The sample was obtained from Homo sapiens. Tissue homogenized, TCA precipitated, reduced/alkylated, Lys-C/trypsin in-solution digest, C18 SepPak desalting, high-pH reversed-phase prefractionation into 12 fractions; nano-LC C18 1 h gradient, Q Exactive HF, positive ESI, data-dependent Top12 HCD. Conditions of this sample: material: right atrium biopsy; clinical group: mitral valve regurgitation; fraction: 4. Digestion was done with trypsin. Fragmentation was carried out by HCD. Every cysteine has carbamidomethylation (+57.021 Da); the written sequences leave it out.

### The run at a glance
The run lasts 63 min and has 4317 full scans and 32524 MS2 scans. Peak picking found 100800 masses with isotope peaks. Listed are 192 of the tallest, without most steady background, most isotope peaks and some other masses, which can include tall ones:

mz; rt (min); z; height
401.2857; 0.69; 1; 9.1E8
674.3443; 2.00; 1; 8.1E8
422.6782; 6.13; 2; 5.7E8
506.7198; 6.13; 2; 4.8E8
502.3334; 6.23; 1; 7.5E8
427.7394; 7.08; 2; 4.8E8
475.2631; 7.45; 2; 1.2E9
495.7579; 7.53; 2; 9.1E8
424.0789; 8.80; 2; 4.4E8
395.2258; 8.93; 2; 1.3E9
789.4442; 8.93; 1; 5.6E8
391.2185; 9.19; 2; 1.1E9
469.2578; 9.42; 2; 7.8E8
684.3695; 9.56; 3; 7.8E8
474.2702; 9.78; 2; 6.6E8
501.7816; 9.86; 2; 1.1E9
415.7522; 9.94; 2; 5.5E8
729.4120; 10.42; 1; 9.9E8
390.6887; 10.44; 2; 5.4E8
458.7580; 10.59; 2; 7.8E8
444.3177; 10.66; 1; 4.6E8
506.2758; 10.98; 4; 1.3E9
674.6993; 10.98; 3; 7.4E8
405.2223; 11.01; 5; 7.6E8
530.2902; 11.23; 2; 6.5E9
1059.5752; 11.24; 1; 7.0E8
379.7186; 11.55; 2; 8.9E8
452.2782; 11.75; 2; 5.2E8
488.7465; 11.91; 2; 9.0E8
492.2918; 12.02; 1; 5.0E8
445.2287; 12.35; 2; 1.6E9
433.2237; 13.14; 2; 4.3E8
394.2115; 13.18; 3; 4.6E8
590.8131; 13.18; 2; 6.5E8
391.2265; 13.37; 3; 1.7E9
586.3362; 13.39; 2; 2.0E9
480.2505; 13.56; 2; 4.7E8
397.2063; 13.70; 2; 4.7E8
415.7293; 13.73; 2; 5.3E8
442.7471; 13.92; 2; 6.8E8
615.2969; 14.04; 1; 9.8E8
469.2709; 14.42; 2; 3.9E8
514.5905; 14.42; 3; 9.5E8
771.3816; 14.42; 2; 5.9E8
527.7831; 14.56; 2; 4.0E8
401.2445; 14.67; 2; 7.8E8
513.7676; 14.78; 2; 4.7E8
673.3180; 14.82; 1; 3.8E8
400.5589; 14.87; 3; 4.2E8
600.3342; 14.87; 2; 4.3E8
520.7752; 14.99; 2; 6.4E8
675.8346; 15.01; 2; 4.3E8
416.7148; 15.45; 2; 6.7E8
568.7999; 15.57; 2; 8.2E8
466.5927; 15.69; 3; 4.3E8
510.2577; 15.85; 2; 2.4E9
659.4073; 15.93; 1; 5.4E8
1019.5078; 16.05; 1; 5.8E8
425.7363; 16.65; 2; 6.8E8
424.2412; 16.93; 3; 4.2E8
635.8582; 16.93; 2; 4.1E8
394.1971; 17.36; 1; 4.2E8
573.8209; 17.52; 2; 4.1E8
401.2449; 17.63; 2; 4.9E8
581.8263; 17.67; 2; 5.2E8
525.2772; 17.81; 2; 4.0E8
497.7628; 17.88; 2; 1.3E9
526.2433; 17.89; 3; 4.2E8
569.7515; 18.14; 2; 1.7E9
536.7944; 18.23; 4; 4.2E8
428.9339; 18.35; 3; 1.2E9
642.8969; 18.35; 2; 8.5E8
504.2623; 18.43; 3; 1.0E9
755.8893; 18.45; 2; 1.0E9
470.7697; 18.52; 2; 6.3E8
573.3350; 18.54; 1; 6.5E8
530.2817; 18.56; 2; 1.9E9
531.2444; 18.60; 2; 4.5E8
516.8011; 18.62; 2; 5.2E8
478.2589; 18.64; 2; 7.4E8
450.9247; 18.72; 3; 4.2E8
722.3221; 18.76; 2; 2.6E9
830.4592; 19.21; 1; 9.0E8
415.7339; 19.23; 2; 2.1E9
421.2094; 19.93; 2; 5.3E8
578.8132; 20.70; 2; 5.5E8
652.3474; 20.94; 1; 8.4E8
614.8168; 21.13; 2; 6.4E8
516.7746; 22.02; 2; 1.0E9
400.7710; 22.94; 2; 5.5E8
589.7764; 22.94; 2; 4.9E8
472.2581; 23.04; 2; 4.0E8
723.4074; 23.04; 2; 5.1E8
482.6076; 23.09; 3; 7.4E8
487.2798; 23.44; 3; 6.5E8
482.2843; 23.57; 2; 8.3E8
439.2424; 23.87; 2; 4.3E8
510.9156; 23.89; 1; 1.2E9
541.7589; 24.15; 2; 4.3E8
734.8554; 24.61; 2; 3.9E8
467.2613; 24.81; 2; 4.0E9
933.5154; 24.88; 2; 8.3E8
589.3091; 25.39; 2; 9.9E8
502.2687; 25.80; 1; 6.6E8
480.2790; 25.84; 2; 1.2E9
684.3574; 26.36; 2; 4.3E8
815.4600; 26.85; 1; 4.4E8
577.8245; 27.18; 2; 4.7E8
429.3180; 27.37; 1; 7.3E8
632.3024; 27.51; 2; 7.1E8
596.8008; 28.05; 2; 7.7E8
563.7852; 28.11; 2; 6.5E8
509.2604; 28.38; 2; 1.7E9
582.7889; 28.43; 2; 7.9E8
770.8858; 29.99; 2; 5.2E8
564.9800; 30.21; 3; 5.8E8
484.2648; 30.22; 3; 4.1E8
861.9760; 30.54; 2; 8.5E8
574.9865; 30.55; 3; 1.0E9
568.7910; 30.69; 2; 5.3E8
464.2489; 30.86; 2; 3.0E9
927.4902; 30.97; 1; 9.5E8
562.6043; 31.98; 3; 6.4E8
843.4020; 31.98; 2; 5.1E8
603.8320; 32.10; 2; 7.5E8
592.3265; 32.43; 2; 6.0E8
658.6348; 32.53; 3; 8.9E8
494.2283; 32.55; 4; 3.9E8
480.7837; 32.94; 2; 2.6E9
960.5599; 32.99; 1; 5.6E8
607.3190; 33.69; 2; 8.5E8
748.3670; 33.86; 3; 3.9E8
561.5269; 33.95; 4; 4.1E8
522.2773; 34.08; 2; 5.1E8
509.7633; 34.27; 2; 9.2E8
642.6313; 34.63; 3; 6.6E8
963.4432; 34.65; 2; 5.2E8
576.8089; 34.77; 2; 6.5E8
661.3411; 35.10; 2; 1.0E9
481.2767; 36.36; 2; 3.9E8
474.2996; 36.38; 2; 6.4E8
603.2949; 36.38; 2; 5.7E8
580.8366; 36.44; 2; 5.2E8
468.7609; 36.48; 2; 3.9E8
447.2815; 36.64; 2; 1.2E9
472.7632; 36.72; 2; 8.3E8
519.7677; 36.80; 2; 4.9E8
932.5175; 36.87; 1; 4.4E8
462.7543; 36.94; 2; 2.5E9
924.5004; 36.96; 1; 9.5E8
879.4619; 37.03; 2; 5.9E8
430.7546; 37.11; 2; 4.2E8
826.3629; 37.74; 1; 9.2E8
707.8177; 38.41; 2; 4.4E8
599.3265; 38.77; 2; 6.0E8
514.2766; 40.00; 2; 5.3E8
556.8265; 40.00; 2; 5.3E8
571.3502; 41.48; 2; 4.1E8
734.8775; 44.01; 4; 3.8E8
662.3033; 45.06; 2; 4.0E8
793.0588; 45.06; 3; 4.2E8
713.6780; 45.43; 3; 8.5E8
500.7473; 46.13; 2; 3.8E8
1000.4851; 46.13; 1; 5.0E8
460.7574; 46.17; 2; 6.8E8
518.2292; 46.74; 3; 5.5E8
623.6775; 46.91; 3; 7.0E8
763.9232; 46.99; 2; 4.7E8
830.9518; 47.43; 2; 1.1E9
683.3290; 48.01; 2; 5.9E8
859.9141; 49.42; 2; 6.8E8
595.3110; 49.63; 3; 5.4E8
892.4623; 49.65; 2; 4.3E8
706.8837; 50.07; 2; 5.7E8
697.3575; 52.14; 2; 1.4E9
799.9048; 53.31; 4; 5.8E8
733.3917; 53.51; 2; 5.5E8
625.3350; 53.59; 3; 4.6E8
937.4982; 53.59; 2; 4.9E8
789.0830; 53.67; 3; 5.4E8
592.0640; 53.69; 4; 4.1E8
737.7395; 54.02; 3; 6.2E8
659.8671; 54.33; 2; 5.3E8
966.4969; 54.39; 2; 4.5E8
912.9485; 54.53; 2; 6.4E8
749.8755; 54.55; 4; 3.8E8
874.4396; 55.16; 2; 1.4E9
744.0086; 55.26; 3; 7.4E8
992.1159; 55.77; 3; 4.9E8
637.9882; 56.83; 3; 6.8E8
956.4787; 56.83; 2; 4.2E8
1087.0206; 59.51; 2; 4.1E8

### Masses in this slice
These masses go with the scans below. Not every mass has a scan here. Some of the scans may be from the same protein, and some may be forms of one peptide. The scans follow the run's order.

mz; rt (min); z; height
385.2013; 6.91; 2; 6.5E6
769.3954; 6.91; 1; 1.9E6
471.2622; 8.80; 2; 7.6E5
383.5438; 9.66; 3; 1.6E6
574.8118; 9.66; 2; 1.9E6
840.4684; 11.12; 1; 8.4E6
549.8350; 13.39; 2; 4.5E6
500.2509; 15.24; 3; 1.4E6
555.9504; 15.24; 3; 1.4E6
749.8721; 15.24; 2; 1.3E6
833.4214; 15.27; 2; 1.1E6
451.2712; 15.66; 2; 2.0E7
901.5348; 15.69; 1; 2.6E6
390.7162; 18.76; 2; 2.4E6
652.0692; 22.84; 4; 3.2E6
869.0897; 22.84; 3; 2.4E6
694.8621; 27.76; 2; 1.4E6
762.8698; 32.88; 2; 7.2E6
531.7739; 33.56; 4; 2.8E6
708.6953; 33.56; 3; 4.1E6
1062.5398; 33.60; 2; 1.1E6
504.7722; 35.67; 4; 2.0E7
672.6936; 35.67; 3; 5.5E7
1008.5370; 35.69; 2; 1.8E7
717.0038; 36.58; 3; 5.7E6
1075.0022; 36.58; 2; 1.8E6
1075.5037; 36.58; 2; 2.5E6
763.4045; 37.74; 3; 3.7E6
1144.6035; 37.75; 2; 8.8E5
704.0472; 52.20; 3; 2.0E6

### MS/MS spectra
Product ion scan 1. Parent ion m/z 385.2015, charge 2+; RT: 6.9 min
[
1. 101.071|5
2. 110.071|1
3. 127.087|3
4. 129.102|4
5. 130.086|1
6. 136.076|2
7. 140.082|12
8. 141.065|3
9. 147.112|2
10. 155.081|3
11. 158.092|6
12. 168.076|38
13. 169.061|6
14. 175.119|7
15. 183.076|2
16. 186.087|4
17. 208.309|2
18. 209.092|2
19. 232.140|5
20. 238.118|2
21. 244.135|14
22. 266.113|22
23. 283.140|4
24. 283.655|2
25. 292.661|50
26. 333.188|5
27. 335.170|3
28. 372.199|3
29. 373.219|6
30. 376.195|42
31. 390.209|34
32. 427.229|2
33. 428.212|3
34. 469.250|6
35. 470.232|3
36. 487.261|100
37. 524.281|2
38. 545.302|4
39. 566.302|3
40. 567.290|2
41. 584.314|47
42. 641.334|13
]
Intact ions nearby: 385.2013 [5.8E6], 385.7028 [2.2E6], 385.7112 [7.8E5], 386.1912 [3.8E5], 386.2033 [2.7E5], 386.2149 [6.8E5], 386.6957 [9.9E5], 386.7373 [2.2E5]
Potential peptides:
#1 QGPPGTGR (0.99)
From: Myosin light chain kinase 3 (MYLK3, Q32MK0)
Assignments: y5+ at 487.261, y6++ at 292.661, y6+ at 584.314, precursor-H2O++ at 376.195, b2-H2O+ at 168.076, y4+ at 390.209, b3-NH3+ at 266.113, y5++ at 244.135, y7+ at 641.334, y1+ at 175.119, y5-H2O+ at 469.250, a2+ at 158.092, b2-NH3+ at 169.061, y2+ at 232.140, y3+ at 333.188, a1+ at 101.071, b3+ at 283.140, b2+ at 186.087, y6-H2O+ at 566.302, y4-H2O+ at 372.199, internal GP-CO at 127.087, y5-NH3+ at 470.232, internal GP at 155.081, y6-H2O++ at 283.655, y6-NH3+ at 567.290

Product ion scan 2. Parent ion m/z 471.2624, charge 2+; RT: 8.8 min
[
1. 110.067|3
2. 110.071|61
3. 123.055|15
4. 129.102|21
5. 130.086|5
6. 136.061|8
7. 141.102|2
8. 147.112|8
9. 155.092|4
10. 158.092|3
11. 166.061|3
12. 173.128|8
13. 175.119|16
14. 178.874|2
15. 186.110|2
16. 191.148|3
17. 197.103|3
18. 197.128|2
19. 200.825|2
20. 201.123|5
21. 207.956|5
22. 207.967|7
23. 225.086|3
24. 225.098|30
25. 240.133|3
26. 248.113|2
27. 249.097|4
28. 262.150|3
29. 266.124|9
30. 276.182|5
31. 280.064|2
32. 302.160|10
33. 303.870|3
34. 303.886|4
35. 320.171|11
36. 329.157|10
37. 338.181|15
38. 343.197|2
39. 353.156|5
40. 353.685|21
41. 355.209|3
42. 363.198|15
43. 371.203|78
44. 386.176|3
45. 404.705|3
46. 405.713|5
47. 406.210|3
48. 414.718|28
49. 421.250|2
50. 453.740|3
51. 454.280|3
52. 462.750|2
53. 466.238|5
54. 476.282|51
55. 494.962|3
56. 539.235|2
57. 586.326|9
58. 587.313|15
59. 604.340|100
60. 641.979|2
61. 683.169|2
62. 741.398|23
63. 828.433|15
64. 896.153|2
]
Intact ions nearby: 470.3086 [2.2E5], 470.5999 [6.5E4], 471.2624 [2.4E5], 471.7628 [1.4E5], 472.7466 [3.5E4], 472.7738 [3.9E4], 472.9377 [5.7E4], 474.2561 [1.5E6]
Potential peptides:
#1 LSHQITSR (0.99)
From: Reticulon-2 (RTN2, O75298)
Assignments: y5+ at 604.340, y6++ at 371.203, immonium H at 110.071, y4+ at 476.282, internal SH at 225.098, y7++ at 414.718, y6+ at 741.398, y1+ at 175.119, b3+ at 338.181, y5-NH3+ at 587.313, y7+ at 828.433, y3+ at 363.198, b3-H2O+ at 320.171, internal HQ at 266.124, y5-H2O+ at 586.326, a2+ at 173.128, internal SHQ at 353.156, y7-H2O++ at 405.713, b4+ at 466.238, b2+ at 201.123, y1-NH3+ at 158.092, y2+ at 262.150, internal SH-CO at 197.103, y7-NH3++ at 406.210, internal QIT at 343.197, precursor-NH3++ at 462.750

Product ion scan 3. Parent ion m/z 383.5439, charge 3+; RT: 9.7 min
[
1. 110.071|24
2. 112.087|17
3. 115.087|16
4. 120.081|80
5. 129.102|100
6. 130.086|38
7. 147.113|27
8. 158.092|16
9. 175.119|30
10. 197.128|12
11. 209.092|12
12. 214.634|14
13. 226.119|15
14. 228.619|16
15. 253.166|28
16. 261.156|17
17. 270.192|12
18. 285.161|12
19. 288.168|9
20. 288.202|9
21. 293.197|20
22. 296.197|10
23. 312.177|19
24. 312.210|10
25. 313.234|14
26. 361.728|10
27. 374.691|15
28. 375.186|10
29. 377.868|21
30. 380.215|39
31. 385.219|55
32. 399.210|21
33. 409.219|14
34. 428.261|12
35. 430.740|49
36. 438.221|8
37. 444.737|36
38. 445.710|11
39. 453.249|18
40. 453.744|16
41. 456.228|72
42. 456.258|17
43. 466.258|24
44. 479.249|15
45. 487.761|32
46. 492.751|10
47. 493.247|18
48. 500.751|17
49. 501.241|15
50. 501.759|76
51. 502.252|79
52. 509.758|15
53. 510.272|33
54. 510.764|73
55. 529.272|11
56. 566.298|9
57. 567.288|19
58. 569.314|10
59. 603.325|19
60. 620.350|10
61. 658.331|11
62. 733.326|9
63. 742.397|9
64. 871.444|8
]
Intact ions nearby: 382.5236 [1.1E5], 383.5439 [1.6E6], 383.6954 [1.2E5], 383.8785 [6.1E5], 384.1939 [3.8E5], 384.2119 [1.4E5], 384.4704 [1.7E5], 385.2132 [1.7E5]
Potential peptides:
#1 IRDAFRENK (0.99)
From: LYR motif-containing protein 4 (LYRM4, Q9HD34)
Assignments: y1-H2O+ at 129.102, immonium F at 120.081, b8++ at 501.759, b3+ at 385.219, b6++ at 380.215, y1-NH3+ at 130.086, b7++ at 444.737, b2-NH3+ at 253.166, y1+ at 147.113, precursor-NH3+++ at 377.868, b5+ at 603.325, b8-NH3++ at 493.247, b4+ at 456.258, immonium R-NH3 at 112.087, y2+ at 261.156, y8-NH3++ at 509.758, a4+ at 428.261, b2+ at 270.192, y4-NH3+ at 529.272, b8-H2O++ at 492.751, b6-NH3+ at 742.397, b7-NH3+ at 871.444

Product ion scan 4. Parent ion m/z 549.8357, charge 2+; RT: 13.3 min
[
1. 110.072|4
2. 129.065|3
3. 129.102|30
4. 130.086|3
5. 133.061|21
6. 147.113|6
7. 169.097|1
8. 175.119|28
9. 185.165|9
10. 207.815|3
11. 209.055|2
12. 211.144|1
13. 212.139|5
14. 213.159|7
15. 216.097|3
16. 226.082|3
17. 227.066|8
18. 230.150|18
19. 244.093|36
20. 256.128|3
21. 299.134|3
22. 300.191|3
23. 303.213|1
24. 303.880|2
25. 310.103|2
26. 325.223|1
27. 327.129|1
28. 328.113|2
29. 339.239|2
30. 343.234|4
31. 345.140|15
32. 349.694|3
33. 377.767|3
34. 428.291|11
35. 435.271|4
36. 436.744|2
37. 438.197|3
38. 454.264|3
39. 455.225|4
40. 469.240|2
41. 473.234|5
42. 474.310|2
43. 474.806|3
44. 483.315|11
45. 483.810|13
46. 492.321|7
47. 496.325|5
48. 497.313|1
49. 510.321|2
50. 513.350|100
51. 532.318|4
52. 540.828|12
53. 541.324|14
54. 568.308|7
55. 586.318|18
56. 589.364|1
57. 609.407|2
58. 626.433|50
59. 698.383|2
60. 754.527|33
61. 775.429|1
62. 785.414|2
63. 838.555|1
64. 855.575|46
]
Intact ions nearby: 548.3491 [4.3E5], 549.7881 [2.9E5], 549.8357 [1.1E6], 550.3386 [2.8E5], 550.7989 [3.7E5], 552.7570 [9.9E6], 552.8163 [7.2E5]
Potential peptides:
#1 DQTKIPIKR (0.99)
From: Melanoma-associated antigen D2 (MAGED2, Q9UNF1) (or a close relative)
Assignments: y4+ at 513.350, y5+ at 626.433, y7+ at 855.575, b2+ at 244.093, y6+ at 754.527, y1+ at 175.119, b5+ at 586.318, internal TK at 230.150, b3+ at 345.140, precursor-NH3++ at 541.324, y8-NH3++ at 483.810, precursor-H2O++ at 540.828, y7++ at 428.291, y8-H2O++ at 483.315, b2-NH3+ at 227.066, b5-H2O+ at 568.308, y8++ at 492.321, y4-NH3+ at 496.325, b4+ at 473.234, internal TK-H2O at 212.139, b4-H2O+ at 455.225, internal TKI at 343.234, b8-NH3++ at 454.264, b2-H2O+ at 226.082, a2+ at 216.097, y6++ at 377.767, b3-NH3+ at 328.113, internal KIP at 339.239, y5-NH3+ at 609.407, b3-H2O+ at 327.129, y2+ at 303.213, internal TKI-H2O at 325.223, y7-NH3+ at 838.555, internal IP at 211.144

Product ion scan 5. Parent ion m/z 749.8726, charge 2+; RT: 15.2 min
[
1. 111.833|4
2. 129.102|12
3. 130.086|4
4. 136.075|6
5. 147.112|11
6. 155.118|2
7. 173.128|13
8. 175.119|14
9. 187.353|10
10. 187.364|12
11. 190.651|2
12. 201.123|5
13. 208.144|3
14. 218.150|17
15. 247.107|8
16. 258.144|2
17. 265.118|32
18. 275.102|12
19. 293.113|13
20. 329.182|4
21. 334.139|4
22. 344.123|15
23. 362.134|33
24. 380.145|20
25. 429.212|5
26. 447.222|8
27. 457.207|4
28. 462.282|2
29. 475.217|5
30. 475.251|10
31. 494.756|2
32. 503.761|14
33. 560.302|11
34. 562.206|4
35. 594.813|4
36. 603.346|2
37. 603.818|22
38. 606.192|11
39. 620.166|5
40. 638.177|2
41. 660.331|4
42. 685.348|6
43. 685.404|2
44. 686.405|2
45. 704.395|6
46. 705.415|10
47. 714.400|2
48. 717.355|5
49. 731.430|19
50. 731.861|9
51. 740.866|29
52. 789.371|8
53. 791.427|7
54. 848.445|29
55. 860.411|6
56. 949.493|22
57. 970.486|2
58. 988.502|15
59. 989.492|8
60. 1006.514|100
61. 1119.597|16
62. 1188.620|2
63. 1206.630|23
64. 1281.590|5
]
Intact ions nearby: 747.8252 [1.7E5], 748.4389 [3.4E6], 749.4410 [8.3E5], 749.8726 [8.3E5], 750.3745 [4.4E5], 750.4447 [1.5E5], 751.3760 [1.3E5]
Potential peptides:
#1 EYSIGTGSTKQEAK (0.99)
From: Interferon-induced, double-stranded RNA-activated protein kinase (EIF2AK2, P19525)
Assignments: y10+ at 1006.514, b3-H2O+ at 362.134, a2+ at 265.118, precursor-H2O++ at 740.866, y8+ at 848.445, y12+ at 1206.630, y9+ at 949.493, y12++ at 603.818, b3+ at 380.145, y2+ at 218.150, y11+ at 1119.597, y10-H2O+ at 988.502, y10++ at 503.761, b2+ at 293.113, b2-H2O+ at 275.102, y1-H2O+ at 129.102, y1+ at 147.112, y11++ at 560.302, y4+ at 475.251, y10-NH3+ at 989.492, y7+ at 791.427, y6+ at 704.395, y13++ at 685.348, immonium Y at 136.075, b12+ at 1281.590, y2-NH3+ at 201.123, b4-H2O+ at 475.217, y1-NH3+ at 130.086, y12-H2O++ at 594.813, y3-H2O+ at 329.182, y12-H2O+ at 1188.620, y5+ at 603.346, y10-H2O++ at 494.756, internal SIG at 258.144

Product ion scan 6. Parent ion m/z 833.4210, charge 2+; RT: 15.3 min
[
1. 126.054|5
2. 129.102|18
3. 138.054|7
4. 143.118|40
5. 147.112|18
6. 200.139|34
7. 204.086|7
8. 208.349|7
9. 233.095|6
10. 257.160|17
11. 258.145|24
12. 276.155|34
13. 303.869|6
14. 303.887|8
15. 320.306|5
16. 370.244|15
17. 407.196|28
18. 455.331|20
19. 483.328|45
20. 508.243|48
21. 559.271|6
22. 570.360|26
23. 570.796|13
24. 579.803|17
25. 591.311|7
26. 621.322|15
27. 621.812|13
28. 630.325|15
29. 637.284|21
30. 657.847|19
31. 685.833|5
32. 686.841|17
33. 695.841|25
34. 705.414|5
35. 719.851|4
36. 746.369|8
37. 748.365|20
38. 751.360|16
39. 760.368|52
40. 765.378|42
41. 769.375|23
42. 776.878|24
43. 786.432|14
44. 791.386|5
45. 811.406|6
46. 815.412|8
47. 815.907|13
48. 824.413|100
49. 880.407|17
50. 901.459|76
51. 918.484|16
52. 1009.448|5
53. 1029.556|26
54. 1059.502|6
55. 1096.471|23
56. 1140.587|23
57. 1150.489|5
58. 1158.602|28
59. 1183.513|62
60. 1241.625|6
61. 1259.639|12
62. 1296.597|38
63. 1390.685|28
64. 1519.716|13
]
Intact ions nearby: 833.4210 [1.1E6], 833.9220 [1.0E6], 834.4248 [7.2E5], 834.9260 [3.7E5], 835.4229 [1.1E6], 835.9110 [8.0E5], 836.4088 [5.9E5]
Potential peptides:
#1 LGGK[Methyl]LSSEDKETMEK (0.90)
From: Endoplasmic reticulum chaperone BiP (HSPA5, P11021)
Assignments: precursor-H2O++ at 824.413, b9+ at 901.459, y10+ at 1183.513, b14++ at 760.368, y4+ at 508.243, b5+ at 483.328, y6+ at 765.378, a2+ at 143.118, y11+ at 1296.597, a3+ at 200.139, y2+ at 276.155, y3+ at 407.196, b13+ at 1390.685, b11+ at 1158.602, b6+ at 570.360, b10+ at 1029.556, b13++ at 695.841, y14++ at 776.878, y2-H2O+ at 258.145, b11-H2O+ at 1140.587, y9+ at 1096.471, y5+ at 637.284, a5+ at 455.331, y13++ at 748.365, y1+ at 147.112, y1-H2O+ at 129.102, internal GGK[Methyl] at 257.160, b13-H2O++ at 686.841, y7+ at 880.407, b11++ at 579.803, b14-H2O++ at 751.360, b12-H2O++ at 621.322, b12++ at 630.325, b4+ at 370.244, b8+ at 786.432, b11-H2O++ at 570.796, b12-NH3++ at 621.812, b14+ at 1519.716, b12+ at 1259.639, b12-H2O+ at 1241.625, internal TM at 233.095, y8+ at 1009.448, y12++ at 719.851

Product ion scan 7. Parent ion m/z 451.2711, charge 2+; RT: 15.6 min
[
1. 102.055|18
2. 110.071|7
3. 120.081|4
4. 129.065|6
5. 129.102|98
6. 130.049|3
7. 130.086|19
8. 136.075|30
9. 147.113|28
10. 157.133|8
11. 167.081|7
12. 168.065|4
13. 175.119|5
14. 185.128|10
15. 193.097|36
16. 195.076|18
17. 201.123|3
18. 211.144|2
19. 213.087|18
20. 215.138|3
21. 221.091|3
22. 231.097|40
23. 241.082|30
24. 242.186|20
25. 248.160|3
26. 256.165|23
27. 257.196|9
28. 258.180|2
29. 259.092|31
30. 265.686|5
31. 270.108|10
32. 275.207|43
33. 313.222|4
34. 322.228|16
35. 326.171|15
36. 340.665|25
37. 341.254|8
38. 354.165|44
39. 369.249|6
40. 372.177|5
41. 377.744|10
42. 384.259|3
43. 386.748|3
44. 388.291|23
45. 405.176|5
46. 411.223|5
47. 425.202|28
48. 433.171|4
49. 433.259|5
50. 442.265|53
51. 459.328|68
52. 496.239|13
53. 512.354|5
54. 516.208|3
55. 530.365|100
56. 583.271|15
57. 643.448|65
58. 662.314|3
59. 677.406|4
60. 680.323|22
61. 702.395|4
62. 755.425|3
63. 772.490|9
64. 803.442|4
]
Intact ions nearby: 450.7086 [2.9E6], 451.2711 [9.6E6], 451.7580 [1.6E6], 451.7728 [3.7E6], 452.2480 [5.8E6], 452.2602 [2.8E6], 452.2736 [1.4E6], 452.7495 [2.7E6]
Potential peptides:
#1 EQ[Deamidated]LAALKK (0.99)
From: ATPase inhibitor, mitochondrial (ATP5IF1, Q9UII2)
Assignments: y5+ at 530.365, y1-H2O+ at 129.102, y4+ at 459.328, y6+ at 643.448, precursor-H2O++ at 442.265, b3-H2O+ at 354.165, y2+ at 275.207, a2+ at 231.097, b2+ at 259.092, b2-H2O+ at 241.082, y1+ at 147.113, b4-H2O+ at 425.202, internal LAA at 256.165, y3+ at 388.291, internal LK at 242.186, y1-NH3+ at 130.086, a1+ at 102.055, y6++ at 322.228, b5-H2O+ at 496.239, internal LA at 185.128, y2-H2O+ at 257.196, y7+ at 772.490, internal LA-CO at 157.133, internal LAAL at 369.249, y5++ at 265.686, b3+ at 372.177, internal ALK at 313.222, y7++ at 386.748, b7+ at 755.425, internal AALK at 384.259, y2-NH3+ at 258.180

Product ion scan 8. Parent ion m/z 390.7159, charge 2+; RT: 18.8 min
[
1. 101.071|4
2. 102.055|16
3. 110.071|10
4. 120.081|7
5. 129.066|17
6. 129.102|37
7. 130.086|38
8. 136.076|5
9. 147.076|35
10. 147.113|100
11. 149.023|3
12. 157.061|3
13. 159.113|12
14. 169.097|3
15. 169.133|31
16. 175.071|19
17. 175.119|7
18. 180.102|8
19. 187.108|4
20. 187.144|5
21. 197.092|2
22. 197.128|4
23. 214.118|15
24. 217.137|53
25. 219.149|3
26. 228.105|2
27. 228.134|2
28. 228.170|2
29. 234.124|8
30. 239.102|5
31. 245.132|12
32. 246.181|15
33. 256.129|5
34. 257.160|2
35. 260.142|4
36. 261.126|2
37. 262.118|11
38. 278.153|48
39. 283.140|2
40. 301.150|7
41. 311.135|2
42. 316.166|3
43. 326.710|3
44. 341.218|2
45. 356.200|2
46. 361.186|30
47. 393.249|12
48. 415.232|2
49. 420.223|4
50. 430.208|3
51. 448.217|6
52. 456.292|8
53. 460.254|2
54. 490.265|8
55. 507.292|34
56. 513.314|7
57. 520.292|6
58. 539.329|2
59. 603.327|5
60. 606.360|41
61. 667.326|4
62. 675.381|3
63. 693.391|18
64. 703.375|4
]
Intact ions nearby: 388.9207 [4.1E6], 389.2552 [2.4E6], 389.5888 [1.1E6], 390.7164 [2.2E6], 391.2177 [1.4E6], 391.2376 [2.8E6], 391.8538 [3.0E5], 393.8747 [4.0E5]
Potential peptides:
#1 SSVNFVK (0.99)
From: Heat shock 70 kDa protein 12B (HSPA12B, Q96MM6)
Assignments: y1+ at 147.113, y5+ at 606.360, y1-NH3+ at 130.086, y1-H2O+ at 129.102, a2+ at 147.076, y4+ at 507.292, internal VNF at 361.186, b2+ at 175.071, y6+ at 693.391, internal VN at 214.118, y2+ at 246.181, internal SV-CO at 159.113, y3+ at 393.249, internal NF at 262.118, y4-NH3+ at 490.265, internal NF-CO at 234.124, immonium F at 120.081, internal SVN at 301.150, internal SVNF at 448.217, b3-H2O+ at 256.129, internal SV at 187.108, y6-H2O+ at 675.381, internal SV-H2O at 169.097, b2-H2O+ at 157.061, internal VNFV at 460.254, internal SVN-H2O at 283.140, y2-H2O+ at 228.170

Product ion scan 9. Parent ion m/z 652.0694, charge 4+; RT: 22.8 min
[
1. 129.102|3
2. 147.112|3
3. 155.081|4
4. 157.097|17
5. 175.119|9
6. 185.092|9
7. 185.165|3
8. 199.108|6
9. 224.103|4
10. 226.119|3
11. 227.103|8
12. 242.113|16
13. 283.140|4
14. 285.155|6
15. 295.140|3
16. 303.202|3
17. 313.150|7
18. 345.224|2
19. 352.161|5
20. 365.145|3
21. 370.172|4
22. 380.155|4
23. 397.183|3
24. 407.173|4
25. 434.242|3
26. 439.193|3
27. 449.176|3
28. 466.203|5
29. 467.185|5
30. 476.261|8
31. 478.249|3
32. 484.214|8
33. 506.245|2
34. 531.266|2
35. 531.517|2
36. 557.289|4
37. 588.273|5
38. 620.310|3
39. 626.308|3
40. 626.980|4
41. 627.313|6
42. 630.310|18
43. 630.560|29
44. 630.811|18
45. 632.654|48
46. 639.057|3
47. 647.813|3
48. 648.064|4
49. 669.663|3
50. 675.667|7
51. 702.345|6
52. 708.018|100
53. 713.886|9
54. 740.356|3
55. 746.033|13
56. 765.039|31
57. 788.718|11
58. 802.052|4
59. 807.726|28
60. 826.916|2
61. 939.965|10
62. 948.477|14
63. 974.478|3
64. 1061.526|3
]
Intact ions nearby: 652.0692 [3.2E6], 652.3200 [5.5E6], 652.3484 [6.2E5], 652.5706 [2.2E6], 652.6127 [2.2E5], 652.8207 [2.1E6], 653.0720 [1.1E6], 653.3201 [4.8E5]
Potential peptides:
#1 SPGAGNPEPEQDCAARAPVRAEAVR (0.90)
From: Myosin light chain kinase 3 (MYLK3, Q32MK0)
Assignments: y19+++ at 708.018, y17+++ at 632.654, y21+++ at 765.039, y24++++ isotope at 630.560, y23+++ at 807.726, y24++++ 2nd isotope at 630.811, y24++++ at 630.310, a2+ at 157.097, b3+ at 242.113, y17++ at 948.477, y20+++ at 746.033, y22+++ at 788.718, y17-NH3++ at 939.965, y1+ at 175.119, y13++ at 713.886, b2+ at 185.092, b6+ at 484.214, internal PE at 227.103, y13+++ at 476.261, y18+++ at 675.667, b4+ at 313.150, internal PE-CO at 199.108, a4+ at 285.155, b6-NH3+ at 467.185, b5-H2O+ at 352.161, b6-H2O+ at 466.203, y15+++ at 557.289, b3-H2O+ at 224.103, internal PGAG at 283.140, b5+ at 370.172, internal PG at 155.081, precursor-NH3++++ isotope at 648.064, internal PGAGN at 397.183, y19++ at 1061.526, internal PGA at 226.119, precursor-NH3++++ at 647.813, b4-H2O+ at 295.140, y3+ at 345.224, y15-NH3++ at 826.916

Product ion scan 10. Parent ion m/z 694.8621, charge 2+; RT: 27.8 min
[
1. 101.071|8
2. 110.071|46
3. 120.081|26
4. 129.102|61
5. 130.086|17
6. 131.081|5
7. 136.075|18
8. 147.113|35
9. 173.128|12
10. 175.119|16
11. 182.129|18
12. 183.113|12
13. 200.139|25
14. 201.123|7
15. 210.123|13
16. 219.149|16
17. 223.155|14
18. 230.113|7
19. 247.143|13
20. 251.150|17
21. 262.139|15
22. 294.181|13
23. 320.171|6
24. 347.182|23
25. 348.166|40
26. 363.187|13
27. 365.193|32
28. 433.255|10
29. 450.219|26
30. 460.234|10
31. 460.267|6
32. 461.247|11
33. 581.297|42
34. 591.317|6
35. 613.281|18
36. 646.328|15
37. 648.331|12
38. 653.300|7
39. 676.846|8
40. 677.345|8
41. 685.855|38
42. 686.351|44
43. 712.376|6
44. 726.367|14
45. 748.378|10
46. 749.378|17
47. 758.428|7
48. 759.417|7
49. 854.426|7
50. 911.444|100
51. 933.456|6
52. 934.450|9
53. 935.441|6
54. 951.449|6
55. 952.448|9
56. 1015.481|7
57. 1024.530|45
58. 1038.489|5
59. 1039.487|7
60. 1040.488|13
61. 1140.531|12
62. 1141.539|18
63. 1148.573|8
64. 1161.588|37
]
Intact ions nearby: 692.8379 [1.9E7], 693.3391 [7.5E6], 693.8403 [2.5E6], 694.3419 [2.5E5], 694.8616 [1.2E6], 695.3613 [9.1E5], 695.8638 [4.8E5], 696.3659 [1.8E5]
Potential peptides:
#1 QVHIGQLYSTDK (0.99)
From: LYR motif-containing protein 4 (LYRM4, Q9HD34)
Assignments: y8+ at 911.444, y1-H2O+ at 129.102, immonium H at 110.071, y9+ at 1024.530, precursor-NH3++ at 686.351, y10++ at 581.297, b3-NH3+ at 348.166, precursor-H2O++ at 685.855, y10+ at 1161.588, y1+ at 147.113, b3+ at 365.193, y4+ at 450.219, a2+ at 200.139, b3-H2O+ at 347.182, immonium Y at 136.075, y5+ at 613.281, y1-NH3+ at 130.086, internal HI at 251.150, b6-NH3+ at 646.328, y2+ at 262.139, internal HI-CO at 223.155, y6+ at 726.367, b2-H2O+ at 210.123, y3+ at 363.187, b4-NH3+ at 461.247, a1+ at 101.071, b7-NH3+ at 759.417, y7+ at 854.426, b7-H2O+ at 758.428, b4-H2O+ at 460.267

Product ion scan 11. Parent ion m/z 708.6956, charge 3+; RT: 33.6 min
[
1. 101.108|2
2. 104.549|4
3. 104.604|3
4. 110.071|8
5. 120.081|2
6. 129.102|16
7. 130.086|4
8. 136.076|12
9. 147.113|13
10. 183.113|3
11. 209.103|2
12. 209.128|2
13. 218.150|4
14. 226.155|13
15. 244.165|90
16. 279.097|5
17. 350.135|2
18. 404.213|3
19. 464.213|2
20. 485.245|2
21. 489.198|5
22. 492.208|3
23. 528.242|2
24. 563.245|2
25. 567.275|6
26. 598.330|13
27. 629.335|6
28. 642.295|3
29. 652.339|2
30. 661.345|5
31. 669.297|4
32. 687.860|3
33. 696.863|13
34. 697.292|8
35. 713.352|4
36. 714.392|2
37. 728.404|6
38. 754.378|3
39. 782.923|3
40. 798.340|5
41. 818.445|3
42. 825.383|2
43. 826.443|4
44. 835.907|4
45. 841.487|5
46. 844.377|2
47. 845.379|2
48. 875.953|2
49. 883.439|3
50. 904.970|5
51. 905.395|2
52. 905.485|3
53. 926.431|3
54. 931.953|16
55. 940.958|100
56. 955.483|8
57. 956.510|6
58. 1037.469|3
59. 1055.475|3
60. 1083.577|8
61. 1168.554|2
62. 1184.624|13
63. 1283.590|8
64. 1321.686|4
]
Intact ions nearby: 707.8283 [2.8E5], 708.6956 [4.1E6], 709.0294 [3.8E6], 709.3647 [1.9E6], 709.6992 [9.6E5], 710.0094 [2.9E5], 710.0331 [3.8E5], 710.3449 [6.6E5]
Potential peptides:
#1 [Gln->pyro-Glu]-QVYDAHTKEIDLVNRDPK (0.99)
From: Caveolin-1 (CAV1, Q03135)
Assignments: b16++ at 940.958, y2+ at 244.165, b16-H2O++ at 931.953, y1-H2O+ at 129.102, y1+ at 147.113, y2-H2O+ at 226.155, immonium Y at 136.076, b11+ at 1283.590, b6+ at 697.292, immonium H at 110.071, y8+ at 956.510, y5+ at 629.335, y6+ at 728.404, b4+ at 489.198, y7+ at 841.487, b7+ at 798.340, internal YD at 279.097, a6+ at 669.297, y1-NH3+ at 130.086, a2+ at 183.113, b11++ at 642.295, b9+ at 1055.475, b8+ at 926.431, y13++ at 782.923, y14++ at 818.445, b15++ at 883.439, b9-H2O+ at 1037.469, internal YDA at 350.135, b10+ at 1168.554, internal AH at 209.103, immonium K at 101.108, y15++ at 875.953, y12++ at 714.392, internal VNRD at 485.245, b9++ at 528.242

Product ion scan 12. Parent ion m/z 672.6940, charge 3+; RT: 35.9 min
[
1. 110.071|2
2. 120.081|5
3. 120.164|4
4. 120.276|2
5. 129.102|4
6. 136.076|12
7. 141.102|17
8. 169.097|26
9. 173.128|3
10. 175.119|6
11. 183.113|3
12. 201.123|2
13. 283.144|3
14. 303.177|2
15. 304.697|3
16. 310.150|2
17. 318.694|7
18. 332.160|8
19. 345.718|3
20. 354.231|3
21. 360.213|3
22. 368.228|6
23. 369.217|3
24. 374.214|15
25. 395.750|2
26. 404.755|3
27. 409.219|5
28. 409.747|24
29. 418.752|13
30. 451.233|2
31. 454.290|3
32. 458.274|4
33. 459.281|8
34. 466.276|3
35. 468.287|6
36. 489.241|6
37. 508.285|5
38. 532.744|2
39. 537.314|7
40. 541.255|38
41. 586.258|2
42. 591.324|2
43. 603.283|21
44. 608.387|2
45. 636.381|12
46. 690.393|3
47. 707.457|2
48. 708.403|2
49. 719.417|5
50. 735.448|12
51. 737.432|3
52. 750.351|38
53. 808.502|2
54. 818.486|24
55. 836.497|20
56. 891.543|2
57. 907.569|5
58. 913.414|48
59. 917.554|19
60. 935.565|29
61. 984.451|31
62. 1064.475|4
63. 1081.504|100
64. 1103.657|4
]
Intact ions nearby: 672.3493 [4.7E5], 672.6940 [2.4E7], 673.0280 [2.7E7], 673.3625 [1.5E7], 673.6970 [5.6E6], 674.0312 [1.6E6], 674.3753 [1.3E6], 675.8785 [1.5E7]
Potential peptides:
#1 KVTHAVVTVPAYFNDAQR (0.99)
From: Endoplasmic reticulum chaperone BiP (HSPA5, P11021)
Assignments: y9+ at 1081.504, y7+ at 913.414, y9++ at 541.255, y6+ at 750.351, y8+ at 984.451, b9+ at 935.565, internal PA at 169.097, b8-H2O+ at 818.486, b8-H2O++ at 409.747, y5+ at 603.283, b8+ at 836.497, b9-H2O+ at 917.554, internal PA-CO at 141.102, y3+ at 374.214, b8++ at 418.752, b7+ at 735.448, b6+ at 636.381, immonium Y at 136.076, internal PAY at 332.160, b9-H2O++ at 459.281, b6++ at 318.694, b5+ at 537.314, b7++ at 368.228, y1+ at 175.119, b9++ at 468.287, y4+ at 489.241, internal VTHA at 409.219, a9+ at 907.569, immonium F at 120.081, b11+ at 1103.657, y9-NH3+ at 1064.475, internal VT-CO at 173.128, b4+ at 466.276, internal VT-H2O at 183.113, a7+ at 707.457, a6+ at 608.387, internal VT at 201.123, a8+ at 808.502, y5-NH3+ at 586.258, internal THA at 310.150, y2+ at 303.177, immonium H at 110.071, y9-NH3++ at 532.744

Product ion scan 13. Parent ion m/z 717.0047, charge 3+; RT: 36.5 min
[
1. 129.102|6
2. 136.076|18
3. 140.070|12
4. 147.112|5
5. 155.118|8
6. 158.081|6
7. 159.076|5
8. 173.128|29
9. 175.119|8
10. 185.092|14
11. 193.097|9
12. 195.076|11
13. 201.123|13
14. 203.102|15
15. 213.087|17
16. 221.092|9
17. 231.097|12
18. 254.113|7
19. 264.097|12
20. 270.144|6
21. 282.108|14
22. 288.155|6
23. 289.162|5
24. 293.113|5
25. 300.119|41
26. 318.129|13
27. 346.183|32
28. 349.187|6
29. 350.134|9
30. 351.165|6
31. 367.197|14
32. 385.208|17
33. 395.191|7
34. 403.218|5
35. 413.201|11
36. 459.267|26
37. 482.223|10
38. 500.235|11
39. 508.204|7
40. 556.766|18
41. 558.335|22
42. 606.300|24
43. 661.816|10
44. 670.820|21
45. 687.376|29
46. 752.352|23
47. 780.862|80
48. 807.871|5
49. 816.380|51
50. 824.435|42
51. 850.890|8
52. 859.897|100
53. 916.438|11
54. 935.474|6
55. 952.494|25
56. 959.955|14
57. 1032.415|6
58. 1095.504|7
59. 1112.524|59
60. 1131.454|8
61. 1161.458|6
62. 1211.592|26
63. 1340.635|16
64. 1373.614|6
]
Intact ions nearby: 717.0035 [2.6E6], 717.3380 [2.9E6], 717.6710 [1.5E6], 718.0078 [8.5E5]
Potential peptides:
#1 ETSISAGYEVCQHEVLGGGR (0.99)
From: Myosin light chain kinase 3 (MYLK3, Q32MK0)
Assignments: y16++ at 859.897, y14++ at 780.862, y10+ at 1112.524, y15++ at 816.380, y8+ at 824.435, b3-H2O+ at 300.119, y4+ at 346.183, y7+ at 687.376, internal SI-CO at 173.128, y5+ at 459.267, y11+ at 1211.592, y9+ at 952.494, y11++ at 606.300, y13++ at 752.352, y6+ at 558.335, y12++ at 670.820, y10++ at 556.766, immonium Y at 136.076, b2-H2O+ at 213.087, y12+ at 1340.635, a2+ at 203.102, y18++ at 959.955, internal SI at 201.123, b3+ at 318.129, b2+ at 231.097, y17++ at 916.438, b5-H2O+ at 500.235, b4-H2O+ at 413.201, y12-H2O++ at 661.816, internal GY-CO at 193.097, internal GYE at 350.134, internal GY at 221.092, y16-H2O++ at 850.890, y1+ at 175.119, y10-NH3+ at 1095.504, y9-NH3+ at 935.474, internal SIS-H2O at 270.144, internal SIS at 288.155, y3+ at 289.162, internal YE at 293.113, y15-NH3++ at 807.871, internal SA at 159.076

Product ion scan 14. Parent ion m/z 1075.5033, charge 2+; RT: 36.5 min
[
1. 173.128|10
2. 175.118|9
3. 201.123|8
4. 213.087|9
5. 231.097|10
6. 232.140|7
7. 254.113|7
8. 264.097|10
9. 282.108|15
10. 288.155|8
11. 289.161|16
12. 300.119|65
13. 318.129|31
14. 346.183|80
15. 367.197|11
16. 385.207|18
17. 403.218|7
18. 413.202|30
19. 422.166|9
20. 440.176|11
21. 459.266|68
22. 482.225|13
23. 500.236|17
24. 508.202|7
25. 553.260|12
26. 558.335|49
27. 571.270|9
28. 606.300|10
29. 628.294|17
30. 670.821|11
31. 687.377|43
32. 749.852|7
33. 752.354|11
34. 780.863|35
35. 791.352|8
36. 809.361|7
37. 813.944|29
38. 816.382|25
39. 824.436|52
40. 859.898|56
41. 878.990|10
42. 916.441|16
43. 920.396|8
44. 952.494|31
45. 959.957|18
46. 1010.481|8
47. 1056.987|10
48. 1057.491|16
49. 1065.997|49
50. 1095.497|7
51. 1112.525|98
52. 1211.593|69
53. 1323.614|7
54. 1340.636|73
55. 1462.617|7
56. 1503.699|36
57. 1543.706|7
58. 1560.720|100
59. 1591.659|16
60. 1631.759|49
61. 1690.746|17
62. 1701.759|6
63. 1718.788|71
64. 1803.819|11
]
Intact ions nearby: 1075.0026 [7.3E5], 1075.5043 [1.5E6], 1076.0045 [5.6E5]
Potential peptides:
#1 ETSISAGYEVCQHEVLGGGR with an M+1 precursor (0.99)
From: Myosin light chain kinase 3 (MYLK3, Q32MK0)
Assignments: y14+ at 1560.720, y10+ at 1112.525, y4+ at 346.183, y12+ at 1340.636, y16+ at 1718.788, y11+ at 1211.593, y5+ at 459.266, b3-H2O+ at 300.119, y16++ at 859.898, y8+ at 824.436, y15+ at 1631.759, precursor-H2O++ at 1065.997, y6+ at 558.335, y7+ at 687.377, y13+ at 1503.699, y14++ at 780.863, y9+ at 952.494, b3+ at 318.129, b4-H2O+ at 413.202, y15++ at 816.382, y18++ at 959.957, b7-H2O+ at 628.294, b5-H2O+ at 500.236, b15+ at 1690.746, y17++ at 916.441, y3+ at 289.161, b14+ at 1591.659, b16+ at 1803.819, y13++ at 752.354, y12++ at 670.821, internal SI-CO at 173.128, b2+ at 231.097, y11++ at 606.300, y1+ at 175.118, b2-H2O+ at 213.087, b6-H2O+ at 571.270, y19++ at 1010.481, b8-H2O+ at 791.352, internal SI at 201.123, b9-H2O+ at 920.396, internal SIS at 288.155, b13+ at 1462.617, y2+ at 232.140, y12-NH3+ at 1323.614, y10-NH3+ at 1095.497, y14-NH3+ at 1543.706, b8+ at 809.361, y16-NH3+ at 1701.759

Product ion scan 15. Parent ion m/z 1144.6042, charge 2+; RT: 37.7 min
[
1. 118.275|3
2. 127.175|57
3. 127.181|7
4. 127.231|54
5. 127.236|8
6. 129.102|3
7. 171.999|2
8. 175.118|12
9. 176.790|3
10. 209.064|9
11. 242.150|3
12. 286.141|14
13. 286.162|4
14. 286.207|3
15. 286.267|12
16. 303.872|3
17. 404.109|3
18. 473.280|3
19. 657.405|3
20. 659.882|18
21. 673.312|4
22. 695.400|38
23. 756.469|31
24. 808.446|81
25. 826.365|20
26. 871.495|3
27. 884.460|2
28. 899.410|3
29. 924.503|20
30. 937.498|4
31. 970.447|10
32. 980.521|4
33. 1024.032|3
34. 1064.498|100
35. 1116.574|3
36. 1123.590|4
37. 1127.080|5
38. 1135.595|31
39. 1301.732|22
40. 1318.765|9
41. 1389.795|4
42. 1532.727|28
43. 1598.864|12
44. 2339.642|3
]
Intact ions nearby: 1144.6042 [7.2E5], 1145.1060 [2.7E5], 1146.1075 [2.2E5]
Potential peptides:
#1 LQSSQEPEAPPPRDVALLQGR (0.99)
From: Melanoma-associated antigen D2 (MAGED2, Q9UNF1)
Assignments: y15++ at 808.446, y13++ at 695.400, y7+ at 756.469, precursor-H2O++ at 1135.595, b14+ at 1532.727, y12-NH3+ at 1301.732, y12++ at 659.882, internal DVA at 286.141, y15-NH3+ at 1598.864, y1+ at 175.118, b9+ at 970.447, y12+ at 1318.765, y13+ at 1389.795, y18++ at 980.521, b6+ at 673.312, y8+ at 871.495, b8+ at 899.410, y4+ at 473.280, y6+ at 657.405, y19++ at 1024.032, b2+ at 242.150

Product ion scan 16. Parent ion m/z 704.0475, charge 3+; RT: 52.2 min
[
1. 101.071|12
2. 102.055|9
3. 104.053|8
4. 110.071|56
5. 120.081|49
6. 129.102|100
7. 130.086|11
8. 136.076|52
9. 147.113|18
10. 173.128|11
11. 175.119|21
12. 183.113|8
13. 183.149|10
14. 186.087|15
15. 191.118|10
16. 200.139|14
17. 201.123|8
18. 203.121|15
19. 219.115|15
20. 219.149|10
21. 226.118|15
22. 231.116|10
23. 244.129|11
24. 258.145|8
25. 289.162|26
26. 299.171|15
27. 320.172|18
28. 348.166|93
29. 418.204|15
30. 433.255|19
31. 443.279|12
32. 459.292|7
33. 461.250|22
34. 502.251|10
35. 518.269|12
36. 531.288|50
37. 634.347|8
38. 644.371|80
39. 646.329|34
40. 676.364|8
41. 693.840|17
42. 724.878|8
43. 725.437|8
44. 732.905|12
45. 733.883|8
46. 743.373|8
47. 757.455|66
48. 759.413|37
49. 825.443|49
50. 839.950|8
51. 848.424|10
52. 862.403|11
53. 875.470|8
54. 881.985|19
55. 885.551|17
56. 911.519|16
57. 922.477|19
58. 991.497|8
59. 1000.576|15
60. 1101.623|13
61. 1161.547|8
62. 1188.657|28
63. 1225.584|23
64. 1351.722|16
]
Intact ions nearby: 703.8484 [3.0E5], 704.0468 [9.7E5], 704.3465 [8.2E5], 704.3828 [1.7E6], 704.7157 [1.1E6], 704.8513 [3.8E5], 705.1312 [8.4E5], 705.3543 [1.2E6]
Potential peptides:
#1 [Gln->pyro-Glu]-QVHIGQLYSTDKLIIENR (0.99)
From: LYR motif-containing protein 4 (LYRM4, Q9HD34)
Assignments: b3+ at 348.166, y5+ at 644.371, y6+ at 757.455, immonium H at 110.071, immonium Y at 136.076, y4+ at 531.288, y14++ at 825.443, b7+ at 759.413, b6+ at 646.329, y10+ at 1188.657, y2+ at 289.162, b11+ at 1225.584, b4+ at 461.250, y1+ at 175.119, b8+ at 922.477, a4+ at 433.255, y15++ at 881.985, a3+ at 320.172, y7+ at 885.551, y11+ at 1351.722, y8+ at 1000.576, internal GQ at 186.087, internal IGQ at 299.171, y3+ at 418.204, y9+ at 1101.623, y7++ at 443.279, y12++ at 732.905, immonium Q at 101.071, b5+ at 518.269, internal DK at 244.129, immonium E at 102.055, y11++ at 676.364, b9-H2O+ at 991.497, b13-H2O++ at 724.878, a2+ at 183.113, b13++ at 733.883

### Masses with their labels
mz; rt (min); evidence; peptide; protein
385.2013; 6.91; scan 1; QGPPGTGR; MYLK3
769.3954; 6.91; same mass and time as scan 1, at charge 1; QGPPGTGR; MYLK3
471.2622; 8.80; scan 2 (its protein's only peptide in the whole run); LSHQITSR; RTN2 (rests on one peptide)
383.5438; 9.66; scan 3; IRDAFRENK; LYRM4
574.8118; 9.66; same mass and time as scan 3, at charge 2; IRDAFRENK; LYRM4
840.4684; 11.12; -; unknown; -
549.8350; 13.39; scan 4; DQTKIPIKR; MAGED2 (or a close relative)
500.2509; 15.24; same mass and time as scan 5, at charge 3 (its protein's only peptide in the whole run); EYSIGTGSTKQEAK; EIF2AK2 (rests on one peptide)
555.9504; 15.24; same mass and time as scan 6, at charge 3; LGGK[Methyl]LSSEDKETMEK; HSPA5
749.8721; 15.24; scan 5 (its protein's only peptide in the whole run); EYSIGTGSTKQEAK; EIF2AK2 (rests on one peptide)
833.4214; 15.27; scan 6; LGGK[Methyl]LSSEDKETMEK; HSPA5
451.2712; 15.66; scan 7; EQ[Deamidated]LAALKK; ATP5IF1
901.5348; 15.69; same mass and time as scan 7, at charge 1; EQ[Deamidated]LAALKK; ATP5IF1
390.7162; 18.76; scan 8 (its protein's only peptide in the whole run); SSVNFVK; HSPA12B (rests on one peptide)
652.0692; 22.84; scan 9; SPGAGNPEPEQDCAARAPVRAEAVR; MYLK3
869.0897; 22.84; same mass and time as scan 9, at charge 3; SPGAGNPEPEQDCAARAPVRAEAVR; MYLK3
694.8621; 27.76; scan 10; QVHIGQLYSTDK; LYRM4
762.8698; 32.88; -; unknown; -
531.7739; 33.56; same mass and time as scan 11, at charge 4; [Gln->pyro-Glu]-QVYDAHTKEIDLVNRDPK; CAV1
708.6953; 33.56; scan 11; [Gln->pyro-Glu]-QVYDAHTKEIDLVNRDPK; CAV1
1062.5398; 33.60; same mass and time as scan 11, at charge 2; [Gln->pyro-Glu]-QVYDAHTKEIDLVNRDPK; CAV1
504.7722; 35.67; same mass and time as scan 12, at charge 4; KVTHAVVTVPAYFNDAQR; HSPA5
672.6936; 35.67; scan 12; KVTHAVVTVPAYFNDAQR; HSPA5
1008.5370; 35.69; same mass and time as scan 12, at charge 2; KVTHAVVTVPAYFNDAQR; HSPA5
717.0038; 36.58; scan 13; ETSISAGYEVCQHEVLGGGR; MYLK3
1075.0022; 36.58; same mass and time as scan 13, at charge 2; ETSISAGYEVCQHEVLGGGR; MYLK3
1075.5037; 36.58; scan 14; ETSISAGYEVCQHEVLGGGR with an M+1 precursor; MYLK3
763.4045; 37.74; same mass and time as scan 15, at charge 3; LQSSQEPEAPPPRDVALLQGR; MAGED2
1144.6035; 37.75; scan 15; LQSSQEPEAPPPRDVALLQGR; MAGED2
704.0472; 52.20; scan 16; [Gln->pyro-Glu]-QVHIGQLYSTDKLIIENR; LYRM4

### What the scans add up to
- Scans 1, 9, 13 and 14: 3 peptides of Myosin light chain kinase 3 (MYLK3, Q32MK0). These scans cover residues 373-380, 450-474 and 506-525 of its 819 residues.
- Scans 3, 10 and 16: 3 peptides of LYR motif-containing protein 4 (LYRM4, Q9HD34). These scans cover residues 36-44 and 69-86 of its 91 residues.
- Scans 4 and 15: 2 peptides of Melanoma-associated antigen D2 (MAGED2, Q9UNF1). These scans cover residues 262-282 and 294-302 of its 606 residues. 1 of the peptides could also come from a close relative.
- Scans 6 and 12: 2 peptides of Endoplasmic reticulum chaperone BiP (HSPA5, P11021). These scans cover residues 164-181 and 582-596 of its 654 residues.